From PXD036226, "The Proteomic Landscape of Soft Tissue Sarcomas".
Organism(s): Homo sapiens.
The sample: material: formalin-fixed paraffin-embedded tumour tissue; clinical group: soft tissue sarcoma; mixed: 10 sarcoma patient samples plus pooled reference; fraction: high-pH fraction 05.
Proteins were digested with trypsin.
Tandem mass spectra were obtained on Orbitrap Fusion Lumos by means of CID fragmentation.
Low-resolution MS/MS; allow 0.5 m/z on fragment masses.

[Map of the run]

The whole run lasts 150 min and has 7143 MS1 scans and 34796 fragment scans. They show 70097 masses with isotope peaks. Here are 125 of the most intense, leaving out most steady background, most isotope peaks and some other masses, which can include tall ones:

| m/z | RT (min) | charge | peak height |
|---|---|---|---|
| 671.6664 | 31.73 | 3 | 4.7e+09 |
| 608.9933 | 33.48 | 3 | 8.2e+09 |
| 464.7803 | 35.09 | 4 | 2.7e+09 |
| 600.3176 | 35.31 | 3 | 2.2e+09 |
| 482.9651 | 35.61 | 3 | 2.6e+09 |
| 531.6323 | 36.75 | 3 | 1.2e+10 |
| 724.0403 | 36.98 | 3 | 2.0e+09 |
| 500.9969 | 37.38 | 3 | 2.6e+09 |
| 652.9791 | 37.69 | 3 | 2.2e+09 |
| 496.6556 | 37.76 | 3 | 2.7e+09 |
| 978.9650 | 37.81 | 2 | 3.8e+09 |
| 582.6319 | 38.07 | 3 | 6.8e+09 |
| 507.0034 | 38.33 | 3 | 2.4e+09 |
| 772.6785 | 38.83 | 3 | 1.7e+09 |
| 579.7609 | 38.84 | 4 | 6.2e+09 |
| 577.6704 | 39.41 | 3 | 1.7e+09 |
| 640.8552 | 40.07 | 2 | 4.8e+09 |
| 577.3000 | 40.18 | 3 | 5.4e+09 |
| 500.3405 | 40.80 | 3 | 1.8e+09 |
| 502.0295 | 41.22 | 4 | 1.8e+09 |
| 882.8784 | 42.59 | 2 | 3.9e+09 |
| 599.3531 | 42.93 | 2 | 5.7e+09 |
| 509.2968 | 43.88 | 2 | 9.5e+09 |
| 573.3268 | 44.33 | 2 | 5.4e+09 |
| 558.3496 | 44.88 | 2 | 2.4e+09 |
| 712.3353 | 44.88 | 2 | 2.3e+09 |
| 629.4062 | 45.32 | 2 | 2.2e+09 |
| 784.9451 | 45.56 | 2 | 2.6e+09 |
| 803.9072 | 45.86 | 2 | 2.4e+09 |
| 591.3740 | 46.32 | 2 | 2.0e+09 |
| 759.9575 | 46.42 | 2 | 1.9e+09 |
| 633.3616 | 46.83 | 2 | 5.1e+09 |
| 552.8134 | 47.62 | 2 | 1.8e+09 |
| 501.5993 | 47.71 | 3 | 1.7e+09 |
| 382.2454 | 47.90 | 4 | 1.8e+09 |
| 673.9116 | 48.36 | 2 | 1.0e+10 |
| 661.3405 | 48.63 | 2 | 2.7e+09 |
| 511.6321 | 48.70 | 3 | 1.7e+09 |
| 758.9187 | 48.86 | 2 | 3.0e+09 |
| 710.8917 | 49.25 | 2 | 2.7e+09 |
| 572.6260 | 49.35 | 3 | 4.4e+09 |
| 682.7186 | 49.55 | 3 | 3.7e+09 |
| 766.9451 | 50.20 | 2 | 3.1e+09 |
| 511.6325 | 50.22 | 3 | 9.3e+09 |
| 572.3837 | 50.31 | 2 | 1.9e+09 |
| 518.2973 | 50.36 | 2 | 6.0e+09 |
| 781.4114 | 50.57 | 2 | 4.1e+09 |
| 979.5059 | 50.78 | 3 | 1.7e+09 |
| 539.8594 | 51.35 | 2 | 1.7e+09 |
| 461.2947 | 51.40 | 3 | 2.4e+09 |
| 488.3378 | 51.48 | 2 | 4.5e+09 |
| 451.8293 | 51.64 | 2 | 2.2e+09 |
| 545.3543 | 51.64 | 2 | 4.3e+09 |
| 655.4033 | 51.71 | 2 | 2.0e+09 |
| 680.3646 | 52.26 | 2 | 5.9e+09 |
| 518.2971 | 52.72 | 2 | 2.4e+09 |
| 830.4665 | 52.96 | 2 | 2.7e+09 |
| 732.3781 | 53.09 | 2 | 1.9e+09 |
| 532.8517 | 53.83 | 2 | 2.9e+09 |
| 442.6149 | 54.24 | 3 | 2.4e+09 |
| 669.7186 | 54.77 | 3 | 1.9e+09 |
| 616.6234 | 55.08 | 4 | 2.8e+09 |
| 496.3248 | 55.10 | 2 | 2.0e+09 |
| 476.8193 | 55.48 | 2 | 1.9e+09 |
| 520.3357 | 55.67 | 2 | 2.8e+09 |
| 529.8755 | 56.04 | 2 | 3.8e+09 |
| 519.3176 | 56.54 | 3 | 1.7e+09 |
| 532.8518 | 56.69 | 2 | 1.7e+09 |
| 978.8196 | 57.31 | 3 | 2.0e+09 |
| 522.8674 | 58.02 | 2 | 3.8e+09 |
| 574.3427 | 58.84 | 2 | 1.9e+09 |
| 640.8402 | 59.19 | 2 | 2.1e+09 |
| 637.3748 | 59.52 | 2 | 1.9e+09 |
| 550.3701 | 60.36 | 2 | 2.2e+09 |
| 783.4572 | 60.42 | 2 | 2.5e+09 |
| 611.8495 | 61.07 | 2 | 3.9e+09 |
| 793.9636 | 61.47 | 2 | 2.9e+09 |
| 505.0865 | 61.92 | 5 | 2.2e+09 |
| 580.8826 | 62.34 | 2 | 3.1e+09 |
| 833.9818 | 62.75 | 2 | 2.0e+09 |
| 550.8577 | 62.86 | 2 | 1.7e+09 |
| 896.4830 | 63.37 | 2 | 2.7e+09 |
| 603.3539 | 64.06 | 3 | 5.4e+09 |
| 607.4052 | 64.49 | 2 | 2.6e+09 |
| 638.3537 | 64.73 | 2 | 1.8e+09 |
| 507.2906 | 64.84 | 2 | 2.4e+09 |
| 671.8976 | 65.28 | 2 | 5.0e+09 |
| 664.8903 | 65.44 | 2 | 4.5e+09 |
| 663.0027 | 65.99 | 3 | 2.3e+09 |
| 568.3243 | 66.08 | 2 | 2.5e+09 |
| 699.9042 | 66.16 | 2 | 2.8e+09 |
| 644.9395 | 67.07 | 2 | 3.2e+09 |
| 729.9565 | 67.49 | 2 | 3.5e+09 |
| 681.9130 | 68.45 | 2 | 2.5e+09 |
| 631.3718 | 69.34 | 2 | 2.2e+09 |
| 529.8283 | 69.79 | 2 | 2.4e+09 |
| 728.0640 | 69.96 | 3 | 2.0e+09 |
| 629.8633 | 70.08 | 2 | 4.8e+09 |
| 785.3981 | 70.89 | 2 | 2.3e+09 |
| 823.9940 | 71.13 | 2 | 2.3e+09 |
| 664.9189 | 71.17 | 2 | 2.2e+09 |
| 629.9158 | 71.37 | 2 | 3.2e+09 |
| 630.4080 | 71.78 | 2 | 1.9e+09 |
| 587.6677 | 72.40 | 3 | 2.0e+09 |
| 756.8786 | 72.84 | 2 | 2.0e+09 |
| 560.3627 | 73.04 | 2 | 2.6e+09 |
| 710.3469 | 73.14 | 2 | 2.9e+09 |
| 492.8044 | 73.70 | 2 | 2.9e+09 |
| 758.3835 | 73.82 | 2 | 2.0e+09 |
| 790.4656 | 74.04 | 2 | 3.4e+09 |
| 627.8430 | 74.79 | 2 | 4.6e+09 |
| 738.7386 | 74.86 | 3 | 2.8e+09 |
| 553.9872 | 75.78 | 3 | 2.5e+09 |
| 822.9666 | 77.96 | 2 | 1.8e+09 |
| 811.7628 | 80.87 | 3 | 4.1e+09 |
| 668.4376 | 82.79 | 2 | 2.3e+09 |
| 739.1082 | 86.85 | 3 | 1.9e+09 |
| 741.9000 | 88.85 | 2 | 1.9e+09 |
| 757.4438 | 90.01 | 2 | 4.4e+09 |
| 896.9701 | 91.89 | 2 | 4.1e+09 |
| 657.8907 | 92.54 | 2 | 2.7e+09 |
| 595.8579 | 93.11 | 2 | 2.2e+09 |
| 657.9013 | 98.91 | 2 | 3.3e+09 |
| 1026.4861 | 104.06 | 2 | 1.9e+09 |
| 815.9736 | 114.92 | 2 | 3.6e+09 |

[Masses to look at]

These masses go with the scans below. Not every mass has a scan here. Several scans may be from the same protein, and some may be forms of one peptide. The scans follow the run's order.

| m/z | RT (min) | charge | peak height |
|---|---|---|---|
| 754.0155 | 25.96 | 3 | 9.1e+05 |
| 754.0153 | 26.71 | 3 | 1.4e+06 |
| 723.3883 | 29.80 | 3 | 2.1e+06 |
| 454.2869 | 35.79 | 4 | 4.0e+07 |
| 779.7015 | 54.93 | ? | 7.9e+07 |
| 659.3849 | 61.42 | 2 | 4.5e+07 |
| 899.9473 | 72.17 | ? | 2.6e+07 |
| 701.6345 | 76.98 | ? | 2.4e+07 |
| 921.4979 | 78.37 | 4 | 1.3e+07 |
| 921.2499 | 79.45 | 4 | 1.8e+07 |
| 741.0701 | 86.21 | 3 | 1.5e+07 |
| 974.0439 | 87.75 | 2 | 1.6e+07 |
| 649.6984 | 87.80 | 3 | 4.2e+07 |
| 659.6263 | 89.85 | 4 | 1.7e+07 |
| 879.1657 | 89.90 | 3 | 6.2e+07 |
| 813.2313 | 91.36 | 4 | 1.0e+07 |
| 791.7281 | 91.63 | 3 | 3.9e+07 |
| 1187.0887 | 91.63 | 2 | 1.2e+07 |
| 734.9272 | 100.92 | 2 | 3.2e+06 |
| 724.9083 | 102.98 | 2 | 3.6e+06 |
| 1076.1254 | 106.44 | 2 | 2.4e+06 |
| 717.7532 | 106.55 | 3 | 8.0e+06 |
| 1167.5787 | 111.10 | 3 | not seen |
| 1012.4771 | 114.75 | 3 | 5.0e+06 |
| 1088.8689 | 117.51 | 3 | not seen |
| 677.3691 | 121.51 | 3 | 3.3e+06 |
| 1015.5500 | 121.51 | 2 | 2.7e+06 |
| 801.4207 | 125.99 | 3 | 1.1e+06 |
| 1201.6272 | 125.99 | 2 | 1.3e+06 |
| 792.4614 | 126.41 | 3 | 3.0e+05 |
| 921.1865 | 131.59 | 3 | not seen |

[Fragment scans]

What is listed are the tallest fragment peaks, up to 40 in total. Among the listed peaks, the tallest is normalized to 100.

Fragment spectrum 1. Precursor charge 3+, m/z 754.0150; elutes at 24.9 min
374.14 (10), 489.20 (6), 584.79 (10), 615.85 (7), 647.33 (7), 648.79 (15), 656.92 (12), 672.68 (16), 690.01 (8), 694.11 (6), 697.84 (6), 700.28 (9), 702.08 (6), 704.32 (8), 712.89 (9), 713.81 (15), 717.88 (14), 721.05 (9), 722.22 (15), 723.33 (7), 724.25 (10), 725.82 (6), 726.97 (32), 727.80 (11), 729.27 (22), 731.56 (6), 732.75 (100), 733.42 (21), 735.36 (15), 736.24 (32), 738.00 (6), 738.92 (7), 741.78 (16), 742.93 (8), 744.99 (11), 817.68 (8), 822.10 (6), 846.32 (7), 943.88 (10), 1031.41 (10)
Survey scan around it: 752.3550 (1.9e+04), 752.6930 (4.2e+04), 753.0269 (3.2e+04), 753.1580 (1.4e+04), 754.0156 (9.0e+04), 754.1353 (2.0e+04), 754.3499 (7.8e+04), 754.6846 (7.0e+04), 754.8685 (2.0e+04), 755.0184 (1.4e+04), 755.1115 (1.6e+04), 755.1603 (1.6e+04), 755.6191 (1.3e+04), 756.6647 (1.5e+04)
ID: [+229.1629]-DENQSIN[+0.9840]HQM[+15.9949]AQEDAQR (70%); or [+229.1629]-DEN[+0.9840]QSINHQM[+15.9949]AQEDAQR (10%); or [+229.1629]-DENQ[+0.9840]SINHQM[+15.9949]AQEDAQR (5%); or [+229.1629]-DENQSINHQ[+0.9840]M[+15.9949]AQEDAQR (5%)
Source protein: Annexin A7 (ANXA7, P20073)
Fragment matches, assuming the first:
374.14 → y3
489.20 → y4
584.79 → b8(2+)
648.79 → b9(2+)
672.68 → y11(2+)
722.22 → b10(2+)
729.27 → y12(2+) or y6-NH3
822.10 → b12(2+)
943.88 → b14(2+)
1031.41 → b7

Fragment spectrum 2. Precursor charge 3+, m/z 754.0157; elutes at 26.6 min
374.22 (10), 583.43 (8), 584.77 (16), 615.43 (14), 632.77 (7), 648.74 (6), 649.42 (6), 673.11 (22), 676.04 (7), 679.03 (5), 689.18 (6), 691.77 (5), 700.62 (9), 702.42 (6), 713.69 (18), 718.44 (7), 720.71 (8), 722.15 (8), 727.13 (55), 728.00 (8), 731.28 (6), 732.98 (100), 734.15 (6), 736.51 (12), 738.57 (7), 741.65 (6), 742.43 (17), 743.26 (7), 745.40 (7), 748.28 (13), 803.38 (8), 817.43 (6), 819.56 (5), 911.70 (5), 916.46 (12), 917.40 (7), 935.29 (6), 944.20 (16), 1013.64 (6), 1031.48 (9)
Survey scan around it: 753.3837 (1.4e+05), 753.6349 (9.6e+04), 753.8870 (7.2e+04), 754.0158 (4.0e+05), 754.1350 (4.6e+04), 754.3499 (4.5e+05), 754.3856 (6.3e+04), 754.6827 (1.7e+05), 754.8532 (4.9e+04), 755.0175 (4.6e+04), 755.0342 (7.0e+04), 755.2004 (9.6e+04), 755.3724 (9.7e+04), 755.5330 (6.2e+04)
ID: [+229.1629]-DENQSIN[+0.9840]HQM[+15.9949]AQEDAQR (70%)
Source protein: Annexin A7 (ANXA7, P20073), if the peptide is right
Fragment matches:
374.22 → y3
584.77 → b8(2+)
615.43 → y10(2+)
648.74 → b9(2+)
673.11 → y11(2+)
713.69 → b10-H2O(2+) or b10-NH3(2+)
748.28 → parent-H2O(3+)
803.38 → b5
817.43 → y7
916.46 → b6
917.40 → b6 iso1
944.20 → b14(2+)
1031.48 → b7

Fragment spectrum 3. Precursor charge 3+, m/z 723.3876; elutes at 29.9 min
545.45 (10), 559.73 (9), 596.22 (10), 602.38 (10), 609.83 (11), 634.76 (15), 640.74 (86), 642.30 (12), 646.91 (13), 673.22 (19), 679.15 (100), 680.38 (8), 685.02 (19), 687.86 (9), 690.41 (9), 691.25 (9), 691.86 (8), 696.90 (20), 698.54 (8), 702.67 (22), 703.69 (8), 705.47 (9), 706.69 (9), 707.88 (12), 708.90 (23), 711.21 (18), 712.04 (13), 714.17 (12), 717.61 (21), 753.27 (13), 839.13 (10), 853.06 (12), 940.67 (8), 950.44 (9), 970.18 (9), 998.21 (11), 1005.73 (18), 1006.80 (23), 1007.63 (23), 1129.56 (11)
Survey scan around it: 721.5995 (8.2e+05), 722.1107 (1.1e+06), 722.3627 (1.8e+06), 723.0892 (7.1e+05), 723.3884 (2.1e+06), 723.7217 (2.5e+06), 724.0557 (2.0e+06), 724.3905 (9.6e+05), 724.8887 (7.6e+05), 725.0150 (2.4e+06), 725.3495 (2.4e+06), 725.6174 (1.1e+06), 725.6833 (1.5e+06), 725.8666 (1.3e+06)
ID: [+229.1629]-K[+229.1629]NTGTEETK[+229.1629]QDDD (90%)
Source protein: Guanylate cyclase soluble subunit beta-1 (GUCY1B1, Q02153)
Fragment matches:
545.45 → b6(2+)
609.83 → b7(2+)
640.74 → b11(3+)
679.15 → b12(3+)
717.61 → parent-H2O(3+)
839.13 → b9(2+)
950.44 → y6

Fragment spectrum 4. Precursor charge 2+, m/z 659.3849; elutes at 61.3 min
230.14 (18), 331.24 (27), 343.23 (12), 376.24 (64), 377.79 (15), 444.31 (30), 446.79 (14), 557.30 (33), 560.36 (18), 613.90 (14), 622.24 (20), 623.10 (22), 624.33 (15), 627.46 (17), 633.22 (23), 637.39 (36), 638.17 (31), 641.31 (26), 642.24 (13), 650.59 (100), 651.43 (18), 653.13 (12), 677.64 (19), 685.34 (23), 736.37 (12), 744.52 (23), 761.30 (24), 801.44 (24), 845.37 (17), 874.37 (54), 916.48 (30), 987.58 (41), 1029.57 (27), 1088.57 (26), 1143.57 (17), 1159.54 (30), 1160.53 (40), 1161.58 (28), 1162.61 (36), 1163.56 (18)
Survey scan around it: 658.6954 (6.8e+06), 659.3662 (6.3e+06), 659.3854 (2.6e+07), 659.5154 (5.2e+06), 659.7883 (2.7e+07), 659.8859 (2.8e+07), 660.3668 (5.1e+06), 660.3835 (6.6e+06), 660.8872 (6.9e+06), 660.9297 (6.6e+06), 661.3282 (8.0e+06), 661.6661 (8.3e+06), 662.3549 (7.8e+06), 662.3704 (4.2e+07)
ID: [+229.1629]-TILQC[+57.0215]ALNR (99%)
Source protein: Annexin A7 (ANXA7, P20073)
Fragment matches:
331.24 → b1
444.31 → b2
557.30 → b3
633.22 → y5
650.59 → parent-H2O(2+)
685.34 → b4
761.30 → y6
845.37 → b5
874.37 → y7
916.48 → b6
987.58 → y8
1029.57 → b7
1143.57 → b8

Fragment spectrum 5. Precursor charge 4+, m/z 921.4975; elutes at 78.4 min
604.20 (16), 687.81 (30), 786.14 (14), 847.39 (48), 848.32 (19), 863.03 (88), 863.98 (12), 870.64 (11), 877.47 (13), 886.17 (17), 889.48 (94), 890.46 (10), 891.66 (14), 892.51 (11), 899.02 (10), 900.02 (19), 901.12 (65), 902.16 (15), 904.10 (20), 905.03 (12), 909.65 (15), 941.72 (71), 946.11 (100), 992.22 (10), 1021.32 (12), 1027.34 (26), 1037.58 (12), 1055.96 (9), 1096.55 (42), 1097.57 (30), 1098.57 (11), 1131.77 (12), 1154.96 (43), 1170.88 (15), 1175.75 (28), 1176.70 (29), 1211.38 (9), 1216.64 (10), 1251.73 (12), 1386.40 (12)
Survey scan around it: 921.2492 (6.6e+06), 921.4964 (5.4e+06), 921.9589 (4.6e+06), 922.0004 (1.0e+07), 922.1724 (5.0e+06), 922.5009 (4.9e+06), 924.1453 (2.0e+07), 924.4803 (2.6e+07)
ID: [+229.1629]-GMADQDGLK[+229.1629]PTIDK[+229.1629]PSEDSPPLEMLGPR isolated at M+1 (55%)
Source protein: Inter-alpha-trypsin inhibitor heavy chain H1 (ITIH1, P19827), if the peptide is right
Fragment matches:
604.20 → b4
687.81 → b9(2+)
847.39 → b6
848.32 → b6 iso1
863.03 → b18(3+)
889.48 → y20(3+)
901.12 → b13(2+)
941.72 → y15(2+)
946.11 → y22(3+)
1055.96 → y17(2+)
1096.55 → y10
1097.57 → y10 iso1
1154.96 → y19(2+)
1211.38 → y11

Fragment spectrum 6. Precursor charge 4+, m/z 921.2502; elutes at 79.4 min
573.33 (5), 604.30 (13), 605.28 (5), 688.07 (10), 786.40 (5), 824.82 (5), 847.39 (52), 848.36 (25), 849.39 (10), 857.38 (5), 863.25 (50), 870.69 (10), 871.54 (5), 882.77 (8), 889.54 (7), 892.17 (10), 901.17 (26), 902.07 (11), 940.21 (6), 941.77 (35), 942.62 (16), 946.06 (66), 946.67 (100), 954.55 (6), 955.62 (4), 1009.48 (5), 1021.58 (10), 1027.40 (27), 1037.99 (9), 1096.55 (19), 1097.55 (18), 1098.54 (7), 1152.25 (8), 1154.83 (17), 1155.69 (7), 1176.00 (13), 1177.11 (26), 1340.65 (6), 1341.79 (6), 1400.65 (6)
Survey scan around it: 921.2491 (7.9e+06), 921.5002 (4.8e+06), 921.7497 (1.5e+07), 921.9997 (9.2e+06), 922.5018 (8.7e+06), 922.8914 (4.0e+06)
ID: [+229.1629]-GMADQDGLK[+229.1629]PTIDK[+229.1629]PSEDSPPLEMLGPR (90%)
Source protein: Inter-alpha-trypsin inhibitor heavy chain H1 (ITIH1, P19827)
Fragment matches:
573.33 → y5
604.30 → b4
605.28 → b4 iso1
688.07 → b9(2+)
847.39 → b6
848.36 → b6 iso1
863.25 → b18(3+)
892.17 → b19(3+) or b13-H2O(2+)
901.17 → b13(2+)
941.77 → y15(2+)
946.06 → y22(3+)
1009.48 → y9
1096.55 → y10
1154.83 → y19(2+)
1340.65 → y12

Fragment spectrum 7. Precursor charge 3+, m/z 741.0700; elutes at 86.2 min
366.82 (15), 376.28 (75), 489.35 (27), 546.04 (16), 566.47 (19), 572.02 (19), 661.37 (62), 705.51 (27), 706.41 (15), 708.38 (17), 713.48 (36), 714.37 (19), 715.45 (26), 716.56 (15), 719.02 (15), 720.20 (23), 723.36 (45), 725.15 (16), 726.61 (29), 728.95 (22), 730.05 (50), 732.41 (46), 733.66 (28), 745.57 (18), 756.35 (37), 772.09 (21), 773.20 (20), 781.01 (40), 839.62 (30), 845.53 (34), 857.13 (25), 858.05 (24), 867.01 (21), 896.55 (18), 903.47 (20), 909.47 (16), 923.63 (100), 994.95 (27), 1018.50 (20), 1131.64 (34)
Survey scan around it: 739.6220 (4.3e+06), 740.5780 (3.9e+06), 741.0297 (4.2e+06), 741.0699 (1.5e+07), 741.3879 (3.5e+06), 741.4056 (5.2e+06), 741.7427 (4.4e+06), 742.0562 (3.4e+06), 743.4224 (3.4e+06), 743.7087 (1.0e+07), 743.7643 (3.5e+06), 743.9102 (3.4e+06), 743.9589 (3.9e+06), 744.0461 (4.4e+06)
ID: [+229.1629]-IQEGVFDIN[+0.9840]NEAN[+0.9840]GIK[+229.1629] (60%); or [+229.1629]-IQEGVFDINN[+0.9840]EAN[+0.9840]GIK[+229.1629] (35%)
Source protein: Ras-related protein Rab-2A (RAB2A, P61019)
Fragment matches, assuming the first:
366.82 → y5(2+)
376.28 → y1
489.35 → y2
546.04 → y8(2+)
566.47 → b8(2+)
661.37 → y4
715.45 → y5-NH3
716.56 → y5-NH3 iso1
732.41 → y5
745.57 → b11(2+)
756.35 → b5
772.09 → b12-H2O(2+)
781.01 → b12(2+)
867.01 → b14(2+) or y14-H2O(2+)
903.47 → b6
923.63 → b15(2+)
1018.50 → b7
1131.64 → b8

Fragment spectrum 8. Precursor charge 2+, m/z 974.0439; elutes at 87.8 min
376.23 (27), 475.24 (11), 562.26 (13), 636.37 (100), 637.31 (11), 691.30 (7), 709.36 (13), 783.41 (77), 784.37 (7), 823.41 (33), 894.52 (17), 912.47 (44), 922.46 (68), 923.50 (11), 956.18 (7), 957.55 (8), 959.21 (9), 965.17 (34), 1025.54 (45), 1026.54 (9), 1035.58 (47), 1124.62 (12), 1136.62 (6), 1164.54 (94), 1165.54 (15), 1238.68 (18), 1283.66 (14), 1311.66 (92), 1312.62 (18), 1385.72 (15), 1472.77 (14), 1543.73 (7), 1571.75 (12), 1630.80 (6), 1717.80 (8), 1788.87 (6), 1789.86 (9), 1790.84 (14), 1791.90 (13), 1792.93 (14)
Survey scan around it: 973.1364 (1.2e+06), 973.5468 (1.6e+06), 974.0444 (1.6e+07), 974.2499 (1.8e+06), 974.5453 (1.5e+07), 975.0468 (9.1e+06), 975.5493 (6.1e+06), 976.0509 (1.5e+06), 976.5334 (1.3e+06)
ID: [+229.1629]-SSASFNVIEFPYK[+229.1629] (99%)
Source protein: Integrin alpha-V (ITGAV, P06756)
Fragment matches:
376.23 → y1 or a2
475.24 → b3
562.26 → b4
636.37 → y3
637.31 → y3 iso1
691.30 → b5-H2O
709.36 → b5
783.41 → y4
784.37 → y4 iso1
823.41 → b6
894.52 → y5-H2O or a7
912.47 → y5
922.46 → b7
923.50 → b7 iso1
965.17 → parent-H2O(2+)
1025.54 → y6
1026.54 → y6 iso1
1035.58 → b8
1124.62 → y7
1136.62 → a9
1164.54 → b9
1165.54 → b9 iso1
1238.68 → y8
1283.66 → a10
1311.66 → b10
1312.62 → b10 iso1
1385.72 → y9
1472.77 → y10
1571.75 → b12
1630.80 → y12

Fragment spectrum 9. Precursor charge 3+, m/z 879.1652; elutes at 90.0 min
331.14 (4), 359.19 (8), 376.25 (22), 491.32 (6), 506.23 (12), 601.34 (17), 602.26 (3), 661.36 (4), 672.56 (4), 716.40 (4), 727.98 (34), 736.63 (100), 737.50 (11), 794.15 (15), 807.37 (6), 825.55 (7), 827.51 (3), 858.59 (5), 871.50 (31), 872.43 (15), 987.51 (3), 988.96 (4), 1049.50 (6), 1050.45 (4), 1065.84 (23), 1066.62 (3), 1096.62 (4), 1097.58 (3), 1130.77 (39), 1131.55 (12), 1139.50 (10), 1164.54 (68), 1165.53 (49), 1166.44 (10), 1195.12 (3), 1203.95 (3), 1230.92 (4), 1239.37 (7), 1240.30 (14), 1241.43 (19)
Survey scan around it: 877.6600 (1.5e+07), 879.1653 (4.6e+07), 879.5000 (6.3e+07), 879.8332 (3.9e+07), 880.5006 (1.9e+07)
ID: [+229.1629]-EFPGFLEN[+0.9840]QK[+229.1629]DPLAVDK[+229.1629] (90%); or [+229.1629]-EFPGFLENQ[+0.9840]K[+229.1629]DPLAVDK[+229.1629] (5%)
Source protein: Protein S100-A10 (S100A10, P60903)
Fragment matches, assuming the first:
359.19 → b1
376.25 → y1
491.32 → y2
506.23 → b2
661.36 → y4
672.56 → y8(2+)
736.63 → y9(2+)
794.15 → y10(2+)
807.37 → b5
825.55 → b10(2+)
858.59 → y11(2+)
871.50 → y6
872.43 → y6 iso1
1049.50 → b7
1050.45 → b7 iso1
1065.84 → y15(2+)
1130.77 → b16(2+)
1139.50 → y16(2+)
1164.54 → b8
1165.53 → b8 iso1

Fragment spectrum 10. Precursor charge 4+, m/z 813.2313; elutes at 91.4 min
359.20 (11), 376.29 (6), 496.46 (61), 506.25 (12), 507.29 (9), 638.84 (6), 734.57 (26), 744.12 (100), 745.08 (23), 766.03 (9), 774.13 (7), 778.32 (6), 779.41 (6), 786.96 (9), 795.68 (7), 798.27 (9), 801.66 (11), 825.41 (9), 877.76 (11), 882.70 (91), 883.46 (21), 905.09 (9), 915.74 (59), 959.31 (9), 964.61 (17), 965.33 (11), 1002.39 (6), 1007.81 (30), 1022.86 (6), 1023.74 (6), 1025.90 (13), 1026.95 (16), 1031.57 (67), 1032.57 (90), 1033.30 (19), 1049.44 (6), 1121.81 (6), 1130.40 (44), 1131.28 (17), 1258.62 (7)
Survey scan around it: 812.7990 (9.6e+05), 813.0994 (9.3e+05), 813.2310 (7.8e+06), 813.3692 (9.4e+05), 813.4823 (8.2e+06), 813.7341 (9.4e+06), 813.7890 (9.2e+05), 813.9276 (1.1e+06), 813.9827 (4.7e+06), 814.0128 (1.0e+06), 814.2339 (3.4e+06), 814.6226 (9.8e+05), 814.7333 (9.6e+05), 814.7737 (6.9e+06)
ID: no confident match

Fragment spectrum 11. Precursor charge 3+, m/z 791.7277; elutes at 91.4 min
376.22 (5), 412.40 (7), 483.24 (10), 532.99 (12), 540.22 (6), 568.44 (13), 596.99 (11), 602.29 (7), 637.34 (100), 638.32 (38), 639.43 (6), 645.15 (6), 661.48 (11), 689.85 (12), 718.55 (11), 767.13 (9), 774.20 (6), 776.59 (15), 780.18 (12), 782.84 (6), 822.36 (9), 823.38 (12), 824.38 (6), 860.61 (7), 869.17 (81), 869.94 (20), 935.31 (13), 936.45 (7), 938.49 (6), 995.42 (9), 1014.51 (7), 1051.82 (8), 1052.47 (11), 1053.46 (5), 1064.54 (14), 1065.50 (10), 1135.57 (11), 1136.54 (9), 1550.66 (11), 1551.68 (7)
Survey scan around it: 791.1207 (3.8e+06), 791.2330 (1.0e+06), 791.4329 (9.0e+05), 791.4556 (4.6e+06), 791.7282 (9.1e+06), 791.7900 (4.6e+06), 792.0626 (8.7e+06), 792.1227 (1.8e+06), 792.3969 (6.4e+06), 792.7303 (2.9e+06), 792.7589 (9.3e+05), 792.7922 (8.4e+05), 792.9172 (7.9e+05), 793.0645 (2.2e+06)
ID: [+229.1629]-YLQGMLEAGEGGDWPGPGGPR (99%)
Source protein: PDZ and LIM domain protein 4 (PDLIM4, P50479)
Fragment matches:
412.40 → y8(2+)
483.24 → y5
532.99 → b7(2+)
540.22 → y6
568.44 → b8(2+)
596.99 → b9(2+)
637.34 → y7
638.32 → y7 iso1
661.48 → b10(2+)
689.85 → b11(2+)
718.55 → b12(2+)
767.13 → b13-H2O(2+) or y16-H2O(2+)
776.59 → y16(2+)
822.36 → b5
823.38 → y8
824.38 → y8 iso1
869.17 → b14(2+)
938.49 → y9
995.42 → y10
1052.47 → y11
1053.46 → y11 iso1
1064.54 → b7
1065.50 → b7 iso1
1135.57 → b8
1136.54 → b8 iso1
1550.66 → b13

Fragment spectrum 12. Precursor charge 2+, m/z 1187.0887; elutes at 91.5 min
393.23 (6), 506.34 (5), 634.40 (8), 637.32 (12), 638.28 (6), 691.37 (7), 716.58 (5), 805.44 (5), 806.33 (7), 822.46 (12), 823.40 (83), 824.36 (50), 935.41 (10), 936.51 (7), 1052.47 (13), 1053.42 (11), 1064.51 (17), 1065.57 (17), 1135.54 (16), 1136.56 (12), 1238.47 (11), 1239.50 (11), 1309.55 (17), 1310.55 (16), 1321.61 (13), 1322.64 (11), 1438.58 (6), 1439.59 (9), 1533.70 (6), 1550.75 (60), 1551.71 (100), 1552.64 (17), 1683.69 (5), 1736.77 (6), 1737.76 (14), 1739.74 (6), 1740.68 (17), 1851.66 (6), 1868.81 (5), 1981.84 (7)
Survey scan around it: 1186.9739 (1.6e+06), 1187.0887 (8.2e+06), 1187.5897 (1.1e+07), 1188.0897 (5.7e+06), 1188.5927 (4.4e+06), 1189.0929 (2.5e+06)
The same neutral mass as scan 11, in a different charge state and at about the same time. Recurring here: that scan's b5, b7, b8, b13, y7, y8 and y11.
ID: [+229.1629]-YLQGMLEAGEGGDWPGPGGPR (99%)
Source protein: PDZ and LIM domain protein 4 (PDLIM4, P50479)
Fragment matches:
393.23 → b1
506.34 → b2
634.40 → b3
637.32 → y7
638.28 → y7 iso1
691.37 → b4
806.33 → y8-NH3
822.46 → b5
823.40 → y8
824.36 → y8 iso1
935.41 → b6
936.51 → b6 iso1
1052.47 → y11
1064.51 → b7
1135.54 → b8
1136.56 → b8 iso1
1238.47 → y13
1239.50 → y13 iso1
1309.55 → y14
1310.55 → y14 iso1
1321.61 → b10
1322.64 → b10 iso1
1438.58 → y15
1550.75 → b13
1551.71 → y16
1552.64 → y16 iso1
1736.77 → b14
1739.74 → y18

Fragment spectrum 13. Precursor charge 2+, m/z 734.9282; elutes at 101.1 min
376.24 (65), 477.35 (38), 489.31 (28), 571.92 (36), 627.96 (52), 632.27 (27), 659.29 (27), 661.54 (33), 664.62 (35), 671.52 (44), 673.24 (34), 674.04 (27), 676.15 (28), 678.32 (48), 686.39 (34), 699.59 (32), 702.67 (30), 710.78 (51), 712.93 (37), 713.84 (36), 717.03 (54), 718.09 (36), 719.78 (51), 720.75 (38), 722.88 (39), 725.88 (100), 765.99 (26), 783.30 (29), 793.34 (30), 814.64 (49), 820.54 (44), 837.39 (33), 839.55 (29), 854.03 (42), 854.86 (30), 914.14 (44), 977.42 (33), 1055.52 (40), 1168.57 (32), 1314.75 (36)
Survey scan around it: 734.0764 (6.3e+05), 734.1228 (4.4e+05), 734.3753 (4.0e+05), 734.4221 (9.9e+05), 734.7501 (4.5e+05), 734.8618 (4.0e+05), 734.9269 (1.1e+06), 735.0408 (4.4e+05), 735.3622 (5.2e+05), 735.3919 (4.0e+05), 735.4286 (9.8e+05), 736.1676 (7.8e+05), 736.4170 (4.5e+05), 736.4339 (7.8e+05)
ID: [+229.1629]-ALSEYLAVFAR (99%)
Source protein: Endoplasmic reticulum protein SC65 (P3H4, Q92791)
Fragment matches:
659.29 → y6-NH3
676.15 → y6
725.88 → parent-H2O(2+)
793.34 → b5
839.55 → y7
977.42 → b7
1055.52 → y9
1168.57 → y10

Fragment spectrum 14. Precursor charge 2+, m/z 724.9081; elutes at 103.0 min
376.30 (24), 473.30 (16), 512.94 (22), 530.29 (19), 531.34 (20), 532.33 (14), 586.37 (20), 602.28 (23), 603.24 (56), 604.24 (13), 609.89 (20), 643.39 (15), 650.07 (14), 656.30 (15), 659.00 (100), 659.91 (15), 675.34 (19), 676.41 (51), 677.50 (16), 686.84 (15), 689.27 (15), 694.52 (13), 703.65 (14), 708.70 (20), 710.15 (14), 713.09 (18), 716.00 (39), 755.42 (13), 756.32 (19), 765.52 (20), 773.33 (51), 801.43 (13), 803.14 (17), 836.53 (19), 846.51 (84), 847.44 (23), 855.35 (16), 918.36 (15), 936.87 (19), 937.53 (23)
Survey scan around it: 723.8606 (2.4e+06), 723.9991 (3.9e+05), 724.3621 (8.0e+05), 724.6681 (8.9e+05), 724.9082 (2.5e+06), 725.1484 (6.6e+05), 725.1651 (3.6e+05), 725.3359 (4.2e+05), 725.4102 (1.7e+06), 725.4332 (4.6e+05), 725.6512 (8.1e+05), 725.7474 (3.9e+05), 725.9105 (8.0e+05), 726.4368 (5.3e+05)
ID: [+229.1629]-FSLVGIGGQDLN (70%)
Source protein: Plastin-2 (LCP1, P13796) (or a close relative), if the peptide is right
Fragment matches:
603.24 → y6
604.24 → y6 iso1
676.41 → b4
677.50 → b4 iso1
716.00 → parent-H2O(2+)
756.32 → y8-NH3
773.33 → y8
846.51 → b6
847.44 → b6 iso1
855.35 → y9-NH3

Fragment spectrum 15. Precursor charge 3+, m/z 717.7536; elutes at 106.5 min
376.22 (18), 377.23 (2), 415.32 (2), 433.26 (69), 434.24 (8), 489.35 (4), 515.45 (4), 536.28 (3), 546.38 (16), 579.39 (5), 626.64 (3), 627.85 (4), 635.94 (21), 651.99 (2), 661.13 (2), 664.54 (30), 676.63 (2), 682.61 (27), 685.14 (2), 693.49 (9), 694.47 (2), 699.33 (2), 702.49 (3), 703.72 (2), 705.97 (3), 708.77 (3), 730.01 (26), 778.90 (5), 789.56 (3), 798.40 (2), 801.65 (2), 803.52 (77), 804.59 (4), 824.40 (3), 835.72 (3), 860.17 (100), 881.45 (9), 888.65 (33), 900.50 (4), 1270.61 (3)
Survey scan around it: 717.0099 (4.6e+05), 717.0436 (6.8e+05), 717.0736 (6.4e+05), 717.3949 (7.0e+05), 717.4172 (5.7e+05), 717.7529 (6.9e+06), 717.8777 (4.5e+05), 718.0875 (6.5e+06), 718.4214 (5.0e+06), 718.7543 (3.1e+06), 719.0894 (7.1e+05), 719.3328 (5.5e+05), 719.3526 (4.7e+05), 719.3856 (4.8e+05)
ID: [+229.1629]-ALQSTAVEQIGMFLGK[+229.1629] (99%)
Source protein: Atypical kinase COQ8A, mitochondrial (COQ8A, Q8NI60)
Fragment matches:
376.22 → y1
377.23 → y1 iso1
415.32 → y2-H2O
433.26 → y2
434.24 → y2 iso1
515.45 → b8(2+)
546.38 → y3
579.39 → b9(2+)
635.94 → b10(2+)
664.54 → b11(2+)
693.49 → y4
694.47 → y4 iso1
730.01 → b12(2+)
803.52 → b13(2+)
824.40 → y5
860.17 → b14(2+)
881.45 → y6
888.65 → b15(2+)
900.50 → b7
1270.61 → b10

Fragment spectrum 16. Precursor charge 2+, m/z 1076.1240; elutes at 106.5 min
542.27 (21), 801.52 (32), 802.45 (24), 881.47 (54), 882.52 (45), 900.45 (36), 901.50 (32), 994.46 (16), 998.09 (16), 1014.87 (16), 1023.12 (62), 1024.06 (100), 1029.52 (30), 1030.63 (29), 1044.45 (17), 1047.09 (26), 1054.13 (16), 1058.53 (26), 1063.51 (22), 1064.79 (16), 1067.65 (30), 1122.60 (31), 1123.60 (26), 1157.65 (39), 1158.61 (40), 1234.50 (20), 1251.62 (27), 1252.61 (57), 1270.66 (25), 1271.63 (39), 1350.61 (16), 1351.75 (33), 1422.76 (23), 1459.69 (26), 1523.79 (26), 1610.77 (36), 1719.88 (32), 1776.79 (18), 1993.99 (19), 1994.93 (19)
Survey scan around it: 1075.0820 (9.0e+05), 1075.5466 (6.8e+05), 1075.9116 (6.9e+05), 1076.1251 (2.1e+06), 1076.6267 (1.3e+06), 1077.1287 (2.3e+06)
The same neutral mass as scan 15, at another charge and at about the same time. Shared peaks include that scan's b7, b10 and y6.
ID: [+229.1629]-ALQSTAVEQIGMFLGK[+229.1629] (90%)
Source protein: Atypical kinase COQ8A, mitochondrial (COQ8A, Q8NI60)
Fragment matches:
542.27 → b3
801.52 → b6
881.47 → y6
900.45 → b7
994.46 → y7
1029.52 → b8
1122.60 → y8
1123.60 → y8 iso1
1157.65 → b9
1251.62 → y9
1252.61 → b10-H2O
1270.66 → b10
1350.61 → y10

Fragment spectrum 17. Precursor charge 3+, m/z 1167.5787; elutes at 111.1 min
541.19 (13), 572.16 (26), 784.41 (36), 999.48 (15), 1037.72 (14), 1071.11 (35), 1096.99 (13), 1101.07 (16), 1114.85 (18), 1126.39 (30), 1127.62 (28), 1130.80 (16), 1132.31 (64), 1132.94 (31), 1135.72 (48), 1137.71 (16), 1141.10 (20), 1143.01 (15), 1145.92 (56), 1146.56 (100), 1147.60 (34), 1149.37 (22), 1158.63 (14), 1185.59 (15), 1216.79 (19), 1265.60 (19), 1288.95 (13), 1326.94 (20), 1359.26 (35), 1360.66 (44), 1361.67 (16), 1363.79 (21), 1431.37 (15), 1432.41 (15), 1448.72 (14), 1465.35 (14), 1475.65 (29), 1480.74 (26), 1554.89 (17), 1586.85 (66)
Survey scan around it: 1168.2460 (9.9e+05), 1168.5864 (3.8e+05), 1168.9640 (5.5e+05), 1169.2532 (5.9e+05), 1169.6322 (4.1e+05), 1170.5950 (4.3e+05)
ID: [+229.1629]-VPDGLPSALEQLYM[+15.9949]EHN[+0.9840]NVYTVPDSYFR (65%); or [+229.1629]-VPDGLP[+15.9949]SALEQLYMEHN[+0.9840]NVYTVPDSYFR (10%); or [+229.1629]-VPDGLPSALEQLYM[+15.9949]EHNN[+0.9840]VYTVPDSYFR (5%)
Source protein: Fibromodulin (FMOD, Q06828)
Fragment matches, assuming the first:
541.19 → b3
572.16 → y4
784.41 → y6
1071.11 → b17(2+)
1359.26 → b22(2+)
1360.66 → y11
1361.67 → y11 iso1
1465.35 → b24(2+)
1475.65 → y12
1480.74 → y25(2+)
1586.85 → y27(2+)

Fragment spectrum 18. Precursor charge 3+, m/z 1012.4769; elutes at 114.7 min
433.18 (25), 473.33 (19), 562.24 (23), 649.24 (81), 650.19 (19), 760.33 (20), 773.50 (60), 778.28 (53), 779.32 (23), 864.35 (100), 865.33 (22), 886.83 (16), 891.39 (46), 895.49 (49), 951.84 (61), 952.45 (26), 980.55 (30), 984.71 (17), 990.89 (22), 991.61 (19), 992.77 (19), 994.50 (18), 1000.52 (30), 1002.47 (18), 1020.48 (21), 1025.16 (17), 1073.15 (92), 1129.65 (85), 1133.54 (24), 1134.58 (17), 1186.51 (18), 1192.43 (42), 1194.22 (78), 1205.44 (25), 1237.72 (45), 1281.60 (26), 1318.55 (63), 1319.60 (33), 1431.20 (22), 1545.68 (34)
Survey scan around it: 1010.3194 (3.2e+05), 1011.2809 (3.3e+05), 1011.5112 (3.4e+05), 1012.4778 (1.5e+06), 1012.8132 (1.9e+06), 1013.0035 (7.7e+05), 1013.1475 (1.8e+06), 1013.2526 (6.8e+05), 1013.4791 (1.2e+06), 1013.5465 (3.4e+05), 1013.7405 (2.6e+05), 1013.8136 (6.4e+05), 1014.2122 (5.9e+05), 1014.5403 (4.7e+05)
ID: [+229.1629]-GMEADMPDEINIDELLELESEEER (99%)
Source protein: Protein phosphatase 1 regulatory subunit 14A (PPP1R14A, Q96A00)
Fragment matches:
433.18 → y3
562.24 → y4
649.24 → y5
650.19 → y5 iso1
760.33 → y6-H2O
773.50 → b12(2+)
778.28 → y6
779.32 → y6 iso1
864.35 → b6
865.33 → b6 iso1
886.83 → b14-H2O(2+) or b14-NH3(2+)
891.39 → y7
895.49 → b14(2+)
951.84 → b15(2+)
980.55 → y16(2+)
1002.47 → y8-H2O
1020.48 → y8
1073.15 → b17(2+)
1129.65 → b18(2+)
1133.54 → y9
1134.58 → y9 iso1
1194.22 → b19(2+)
1205.44 → b9
1237.72 → b20(2+)
1318.55 → b10
1319.60 → b10 iso1
1431.20 → b23(2+)
1545.68 → b12

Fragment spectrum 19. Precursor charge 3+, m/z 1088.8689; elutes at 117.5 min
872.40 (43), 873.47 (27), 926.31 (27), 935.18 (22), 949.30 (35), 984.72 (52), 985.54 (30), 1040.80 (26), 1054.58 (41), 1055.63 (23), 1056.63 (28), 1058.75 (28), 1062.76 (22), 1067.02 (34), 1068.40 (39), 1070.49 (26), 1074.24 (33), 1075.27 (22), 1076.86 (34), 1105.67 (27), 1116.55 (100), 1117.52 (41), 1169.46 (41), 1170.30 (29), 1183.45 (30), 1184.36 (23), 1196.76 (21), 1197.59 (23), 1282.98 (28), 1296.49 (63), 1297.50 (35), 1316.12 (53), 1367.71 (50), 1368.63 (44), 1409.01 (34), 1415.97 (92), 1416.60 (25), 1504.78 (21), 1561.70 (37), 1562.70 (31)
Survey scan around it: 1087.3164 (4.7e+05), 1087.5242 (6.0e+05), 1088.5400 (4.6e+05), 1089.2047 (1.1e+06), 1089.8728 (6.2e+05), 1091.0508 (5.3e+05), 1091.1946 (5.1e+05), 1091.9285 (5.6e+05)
ID: [+229.1629]-GFPPEDLMPLAAAYGHALEQYEGESWR isolated at M+1 (95%)
Source protein: Endoplasmic reticulum protein SC65 (P3H4, Q92791)
Fragment matches:
872.40 → b6
873.47 → b6 iso1
926.31 → y7
949.30 → b16(2+)
984.72 → b17(2+)
1054.58 → y8
1055.63 → y8 iso1
1105.67 → b19(2+)
1116.55 → b8
1117.52 → b8 iso1
1169.46 → b20(2+)
1183.45 → y9
1184.36 → y9 iso1
1196.76 → y21(2+)
1296.49 → y10
1297.50 → y10 iso1
1316.12 → b22(2+)
1367.71 → y11
1368.63 → y11 iso1
1409.01 → b24(2+)
1415.97 → y25(2+)
1504.78 → y12
1561.70 → y13
1562.70 → y13 iso1

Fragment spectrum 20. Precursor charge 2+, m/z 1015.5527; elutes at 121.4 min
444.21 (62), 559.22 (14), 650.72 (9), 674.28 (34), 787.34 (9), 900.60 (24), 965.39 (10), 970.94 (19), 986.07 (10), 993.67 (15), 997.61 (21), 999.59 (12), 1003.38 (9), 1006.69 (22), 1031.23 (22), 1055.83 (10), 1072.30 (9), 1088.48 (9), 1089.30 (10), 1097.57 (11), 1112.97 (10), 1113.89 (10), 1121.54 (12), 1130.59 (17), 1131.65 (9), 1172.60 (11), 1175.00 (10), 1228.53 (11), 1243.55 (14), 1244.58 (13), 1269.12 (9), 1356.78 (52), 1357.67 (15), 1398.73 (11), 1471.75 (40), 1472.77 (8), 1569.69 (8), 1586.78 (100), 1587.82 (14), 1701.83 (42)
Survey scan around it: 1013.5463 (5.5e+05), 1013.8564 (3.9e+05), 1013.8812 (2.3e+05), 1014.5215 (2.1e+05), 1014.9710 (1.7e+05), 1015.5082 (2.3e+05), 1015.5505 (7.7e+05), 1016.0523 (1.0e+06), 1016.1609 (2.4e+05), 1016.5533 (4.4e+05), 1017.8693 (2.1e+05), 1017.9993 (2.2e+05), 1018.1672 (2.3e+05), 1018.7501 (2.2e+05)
ID: [+229.1629]-VN[+0.9840]DDIIVNWVNETLR (99%)
Source protein: Plastin-2 (LCP1, P13796)
Fragment matches:
444.21 → b2
559.22 → b3
674.28 → b4
787.34 → b5
900.60 → b6
999.59 → b7
1006.69 → parent-H2O(2+)
1130.59 → y9
1131.65 → y9 iso1
1243.55 → y10
1244.58 → y10 iso1
1356.78 → y11
1357.67 → y11 iso1
1398.73 → b10
1471.75 → y12
1472.77 → y12 iso1
1569.69 → y13-NH3
1586.78 → y13
1587.82 → y13 iso1
1701.83 → y14

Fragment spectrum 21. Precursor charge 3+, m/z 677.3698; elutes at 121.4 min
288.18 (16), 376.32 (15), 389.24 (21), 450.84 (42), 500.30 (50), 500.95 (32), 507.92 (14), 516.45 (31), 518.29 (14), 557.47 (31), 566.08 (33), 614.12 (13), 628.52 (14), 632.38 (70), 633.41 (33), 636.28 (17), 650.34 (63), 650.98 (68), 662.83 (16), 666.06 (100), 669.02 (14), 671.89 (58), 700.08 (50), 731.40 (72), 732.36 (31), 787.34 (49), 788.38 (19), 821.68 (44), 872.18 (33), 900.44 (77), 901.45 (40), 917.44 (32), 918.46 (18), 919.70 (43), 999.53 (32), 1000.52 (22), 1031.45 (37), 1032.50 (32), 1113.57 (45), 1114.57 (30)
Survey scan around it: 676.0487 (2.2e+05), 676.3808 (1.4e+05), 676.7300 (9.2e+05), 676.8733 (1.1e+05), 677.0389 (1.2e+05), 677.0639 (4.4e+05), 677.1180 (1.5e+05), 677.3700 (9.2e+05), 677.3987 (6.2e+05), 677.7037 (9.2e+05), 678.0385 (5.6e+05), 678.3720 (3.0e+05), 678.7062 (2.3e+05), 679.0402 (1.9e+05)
Same neutral mass as scan 20, at another charge and at about the same time. Recurring here: scan 20's b5, b6 and b7.
ID: [+229.1629]-VN[+0.9840]DDIIVNWVNETLR (90%)
Source protein: Plastin-2 (LCP1, P13796)
Fragment matches:
288.18 → y2
389.24 → y3
500.30 → b7(2+)
516.45 → y8(2+)
518.29 → y4
557.47 → b8(2+)
566.08 → y9(2+)
632.38 → y5
633.41 → y5 iso1
650.34 → b9(2+)
700.08 → b10(2+)
731.40 → y6
732.36 → y6 iso1
787.34 → b5
788.38 → b5 iso1
821.68 → b12(2+)
872.18 → b13(2+)
900.44 → b6
901.45 → b6 iso1
917.44 → y7
918.46 → y7 iso1
999.53 → b7
1000.52 → b7 iso1
1031.45 → y8
1113.57 → b8
1114.57 → b8 iso1

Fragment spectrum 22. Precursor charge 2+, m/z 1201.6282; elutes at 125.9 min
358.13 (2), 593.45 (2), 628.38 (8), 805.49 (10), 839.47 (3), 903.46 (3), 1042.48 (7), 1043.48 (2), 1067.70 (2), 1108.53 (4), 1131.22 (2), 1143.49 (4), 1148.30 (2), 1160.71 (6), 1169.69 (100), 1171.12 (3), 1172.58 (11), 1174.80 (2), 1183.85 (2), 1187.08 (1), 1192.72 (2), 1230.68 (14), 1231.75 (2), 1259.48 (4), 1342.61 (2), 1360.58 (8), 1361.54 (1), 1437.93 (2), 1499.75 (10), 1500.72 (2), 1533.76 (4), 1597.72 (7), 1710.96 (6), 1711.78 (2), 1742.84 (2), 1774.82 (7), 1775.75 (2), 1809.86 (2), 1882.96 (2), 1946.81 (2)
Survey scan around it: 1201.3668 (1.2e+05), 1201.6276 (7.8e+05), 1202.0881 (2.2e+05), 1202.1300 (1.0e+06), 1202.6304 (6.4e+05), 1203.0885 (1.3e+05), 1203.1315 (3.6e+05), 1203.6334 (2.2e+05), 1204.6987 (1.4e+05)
ID: [+229.1629]-ILGDM[+15.9949]QPGDYFDLVLFGTR (90%)
Source protein: Inter-alpha-trypsin inhibitor heavy chain H1 (ITIH1, P19827)
Fragment matches:
628.38 → b4
805.49 → y7
1067.70 → y9
1172.58 → b9
1230.68 → y10
1231.75 → y10 iso1
1499.75 → y13
1500.72 → y13 iso1
1597.72 → b12
1710.96 → b13
1711.78 → b13 iso1
1774.82 → y15
1775.75 → y15 iso1
1809.86 → b14

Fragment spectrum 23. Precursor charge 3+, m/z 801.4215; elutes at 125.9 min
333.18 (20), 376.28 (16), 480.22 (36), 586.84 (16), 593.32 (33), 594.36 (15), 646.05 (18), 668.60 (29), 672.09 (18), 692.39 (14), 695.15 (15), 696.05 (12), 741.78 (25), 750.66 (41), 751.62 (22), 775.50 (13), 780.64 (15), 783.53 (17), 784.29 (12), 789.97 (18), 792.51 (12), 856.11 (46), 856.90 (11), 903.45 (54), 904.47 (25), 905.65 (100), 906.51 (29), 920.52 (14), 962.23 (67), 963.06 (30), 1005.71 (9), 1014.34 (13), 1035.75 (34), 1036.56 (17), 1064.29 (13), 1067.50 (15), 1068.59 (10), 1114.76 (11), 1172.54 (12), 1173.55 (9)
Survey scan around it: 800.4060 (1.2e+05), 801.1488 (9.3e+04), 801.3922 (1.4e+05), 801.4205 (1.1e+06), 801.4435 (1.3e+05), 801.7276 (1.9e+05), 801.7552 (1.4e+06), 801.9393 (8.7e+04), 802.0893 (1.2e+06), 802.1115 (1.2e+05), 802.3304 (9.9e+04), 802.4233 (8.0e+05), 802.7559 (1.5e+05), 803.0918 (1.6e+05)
ID: [+229.1629]-ILGDM[+15.9949]QPGDYFDLVLFGTR (99%)
Source protein: Inter-alpha-trypsin inhibitor heavy chain H1 (ITIH1, P19827)
Fragment matches:
333.18 → y3
480.22 → y4
586.84 → b9(2+)
593.32 → y5
594.36 → y5 iso1
668.60 → b10(2+)
692.39 → y6
750.66 → y13(2+)
775.50 → b5
856.11 → b13(2+)
903.45 → b6
904.47 → b6 iso1
905.65 → b14(2+)
920.52 → y8
962.23 → b15(2+)
1035.75 → b16(2+)
1064.29 → b17(2+)
1067.50 → y9
1068.59 → y9 iso1
1114.76 → b18(2+)
1172.54 → b9
1173.55 → b9 iso1

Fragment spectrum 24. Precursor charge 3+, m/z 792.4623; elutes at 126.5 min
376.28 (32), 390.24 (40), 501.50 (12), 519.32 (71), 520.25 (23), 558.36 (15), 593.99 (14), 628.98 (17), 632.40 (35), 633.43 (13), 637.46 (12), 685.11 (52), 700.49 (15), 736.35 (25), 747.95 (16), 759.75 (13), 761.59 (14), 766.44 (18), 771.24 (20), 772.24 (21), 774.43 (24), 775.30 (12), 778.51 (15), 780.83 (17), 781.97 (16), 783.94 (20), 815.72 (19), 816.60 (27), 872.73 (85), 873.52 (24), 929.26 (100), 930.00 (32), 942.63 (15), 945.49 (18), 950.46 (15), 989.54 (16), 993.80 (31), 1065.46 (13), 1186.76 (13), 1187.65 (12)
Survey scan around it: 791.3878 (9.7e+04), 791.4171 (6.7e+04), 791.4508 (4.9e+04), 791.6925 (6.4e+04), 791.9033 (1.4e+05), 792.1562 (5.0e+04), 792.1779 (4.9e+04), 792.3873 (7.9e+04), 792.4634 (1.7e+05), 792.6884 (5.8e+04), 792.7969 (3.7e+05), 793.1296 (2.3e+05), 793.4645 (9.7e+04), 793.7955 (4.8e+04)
ID: [+229.1629]-EMLQTLGLASIDELIE[+14.0157]K[+229.1629] (40%)
Source protein: Glycine dehydrogenase (decarboxylating), mitochondrial (GLDC, P23378), if the peptide is right
Fragment matches:
376.28 → y1
519.32 → y2
520.25 → y2 iso1
558.36 → b8(2+)
593.99 → b9(2+)
632.40 → y3
633.43 → y3 iso1
637.46 → b10(2+)
685.11 → b11-H2O(2+)
872.73 → b14(2+)
929.26 → b15(2+)
945.49 → b6
989.54 → y6
1186.76 → b9
1187.65 → b9 iso1

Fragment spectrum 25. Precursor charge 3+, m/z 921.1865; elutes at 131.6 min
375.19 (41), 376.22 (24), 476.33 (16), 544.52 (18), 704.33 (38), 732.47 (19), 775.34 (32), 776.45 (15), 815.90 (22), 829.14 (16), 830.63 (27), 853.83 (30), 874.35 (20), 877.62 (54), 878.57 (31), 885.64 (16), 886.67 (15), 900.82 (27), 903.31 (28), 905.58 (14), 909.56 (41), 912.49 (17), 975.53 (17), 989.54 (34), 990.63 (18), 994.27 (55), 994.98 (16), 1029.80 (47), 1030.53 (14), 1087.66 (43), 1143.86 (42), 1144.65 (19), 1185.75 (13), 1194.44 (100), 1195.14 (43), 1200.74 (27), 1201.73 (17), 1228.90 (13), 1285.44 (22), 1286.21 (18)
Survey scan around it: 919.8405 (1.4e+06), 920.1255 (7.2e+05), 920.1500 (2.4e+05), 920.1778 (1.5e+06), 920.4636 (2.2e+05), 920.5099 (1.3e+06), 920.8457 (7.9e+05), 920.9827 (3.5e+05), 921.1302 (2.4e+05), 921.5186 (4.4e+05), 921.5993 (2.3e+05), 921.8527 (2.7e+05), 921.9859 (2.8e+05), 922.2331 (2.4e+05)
ID: [+229.1629]-IIYLNQLLQEDSLN[+0.9840]VADLTSLR (85%)
Source protein: Proteasome activator complex subunit 2 (PSME2, Q9UL46)
Fragment matches:
375.19 → y3
476.33 → y4
544.52 → b7(2+)
704.33 → y6
732.47 → b4
775.34 → y7
776.45 → y7 iso1
829.14 → y15-H2O(2+)
830.63 → b12(2+)
874.35 → y8
885.64 → y16-H2O(2+)
989.54 → y9
990.63 → y9 iso1
994.27 → b15(2+)
1029.80 → b16(2+)
1087.66 → b7
1143.86 → b18(2+)
1194.44 → b19(2+)
1200.74 → b8
1201.73 → b8 iso1
1228.90 → b20-H2O(2+)
1285.44 → b21-H2O(2+)

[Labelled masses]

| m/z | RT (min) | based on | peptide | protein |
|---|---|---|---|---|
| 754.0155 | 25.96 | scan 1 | [+229.1629]-DENQSIN[+0.9840]HQM[+15.9949]AQEDAQR (site uncertain) | ANXA7 |
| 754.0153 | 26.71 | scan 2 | [+229.1629]-DENQSIN[+0.9840]HQM[+15.9949]AQEDAQR (uncertain) | ANXA7, if the peptide is right |
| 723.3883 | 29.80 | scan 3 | [+229.1629]-K[+229.1629]NTGTEETK[+229.1629]QDDD | GUCY1B1 |
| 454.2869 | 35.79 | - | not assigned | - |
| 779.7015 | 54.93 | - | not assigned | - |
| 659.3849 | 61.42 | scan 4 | [+229.1629]-TILQC[+57.0215]ALNR | ANXA7 |
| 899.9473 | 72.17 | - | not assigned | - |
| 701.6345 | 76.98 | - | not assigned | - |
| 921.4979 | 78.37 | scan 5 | [+229.1629]-GMADQDGLK[+229.1629]PTIDK[+229.1629]PSEDSPPLEMLGPR isolated at M+1 (uncertain) | ITIH1, if the peptide is right |
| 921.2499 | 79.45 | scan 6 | [+229.1629]-GMADQDGLK[+229.1629]PTIDK[+229.1629]PSEDSPPLEMLGPR | ITIH1 |
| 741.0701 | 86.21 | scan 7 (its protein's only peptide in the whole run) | [+229.1629]-IQEGVFDIN[+0.9840]NEAN[+0.9840]GIK[+229.1629] (site uncertain) | RAB2A (rests on one peptide) |
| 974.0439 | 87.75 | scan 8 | [+229.1629]-SSASFNVIEFPYK[+229.1629] | ITGAV |
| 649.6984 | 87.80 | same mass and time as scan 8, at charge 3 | [+229.1629]-SSASFNVIEFPYK[+229.1629] | ITGAV |
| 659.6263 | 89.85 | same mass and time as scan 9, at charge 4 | [+229.1629]-EFPGFLEN[+0.9840]QK[+229.1629]DPLAVDK[+229.1629] (site uncertain) | S100A10 |
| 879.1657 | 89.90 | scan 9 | [+229.1629]-EFPGFLEN[+0.9840]QK[+229.1629]DPLAVDK[+229.1629] (site uncertain) | S100A10 |
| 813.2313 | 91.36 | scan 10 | not assigned | - |
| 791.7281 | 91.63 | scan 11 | [+229.1629]-YLQGMLEAGEGGDWPGPGGPR | PDLIM4 |
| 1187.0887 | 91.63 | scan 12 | [+229.1629]-YLQGMLEAGEGGDWPGPGGPR | PDLIM4 |
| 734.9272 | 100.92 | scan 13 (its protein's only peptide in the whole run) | [+229.1629]-ALSEYLAVFAR | P3H4 (rests on one peptide) |
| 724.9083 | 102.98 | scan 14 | [+229.1629]-FSLVGIGGQDLN (uncertain) | LCP1 (or a close relative), if the peptide is right |
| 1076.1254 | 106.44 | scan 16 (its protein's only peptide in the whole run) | [+229.1629]-ALQSTAVEQIGMFLGK[+229.1629] | COQ8A (rests on one peptide) |
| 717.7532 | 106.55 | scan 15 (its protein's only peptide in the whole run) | [+229.1629]-ALQSTAVEQIGMFLGK[+229.1629] | COQ8A (rests on one peptide) |
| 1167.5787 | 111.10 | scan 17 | [+229.1629]-VPDGLPSALEQLYM[+15.9949]EHN[+0.9840]NVYTVPDSYFR (site uncertain) | FMOD |
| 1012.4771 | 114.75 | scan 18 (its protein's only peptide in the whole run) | [+229.1629]-GMEADMPDEINIDELLELESEEER | PPP1R14A (rests on one peptide) |
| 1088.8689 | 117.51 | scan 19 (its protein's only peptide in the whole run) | [+229.1629]-GFPPEDLMPLAAAYGHALEQYEGESWR isolated at M+1 | P3H4 (rests on one peptide) |
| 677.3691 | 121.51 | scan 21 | [+229.1629]-VN[+0.9840]DDIIVNWVNETLR | LCP1 |
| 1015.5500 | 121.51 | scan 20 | [+229.1629]-VN[+0.9840]DDIIVNWVNETLR | LCP1 |
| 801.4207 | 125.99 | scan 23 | [+229.1629]-ILGDM[+15.9949]QPGDYFDLVLFGTR | ITIH1 |
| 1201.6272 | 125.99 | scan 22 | [+229.1629]-ILGDM[+15.9949]QPGDYFDLVLFGTR | ITIH1 |
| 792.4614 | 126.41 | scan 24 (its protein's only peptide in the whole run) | [+229.1629]-EMLQTLGLASIDELIE[+14.0157]K[+229.1629] (only a guess) | GLDC, if the peptide is right (rests on one peptide) |
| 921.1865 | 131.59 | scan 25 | [+229.1629]-IIYLNQLLQEDSLN[+0.9840]VADLTSLR | PSME2 |

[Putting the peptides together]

- Scans 1 and 4: 2 peptides of Annexin A7 (ANXA7, P20073). These scans cover residues 332-348 and 409-417 of its 488 residues. Scan 2 may belong here too.
- Scans 6, 22 and 23: 2 peptides of Inter-alpha-trypsin inhibitor heavy chain H1 (ITIH1, P19827). These scans cover residues 318-336 and 613-640 of its 911 residues. Scan 5 may belong here too.
- Scans 13 and 19: 2 peptides of Endoplasmic reticulum protein SC65 (P3H4, Q92791). These scans cover residues 27-53 and 230-240 of its 437 residues.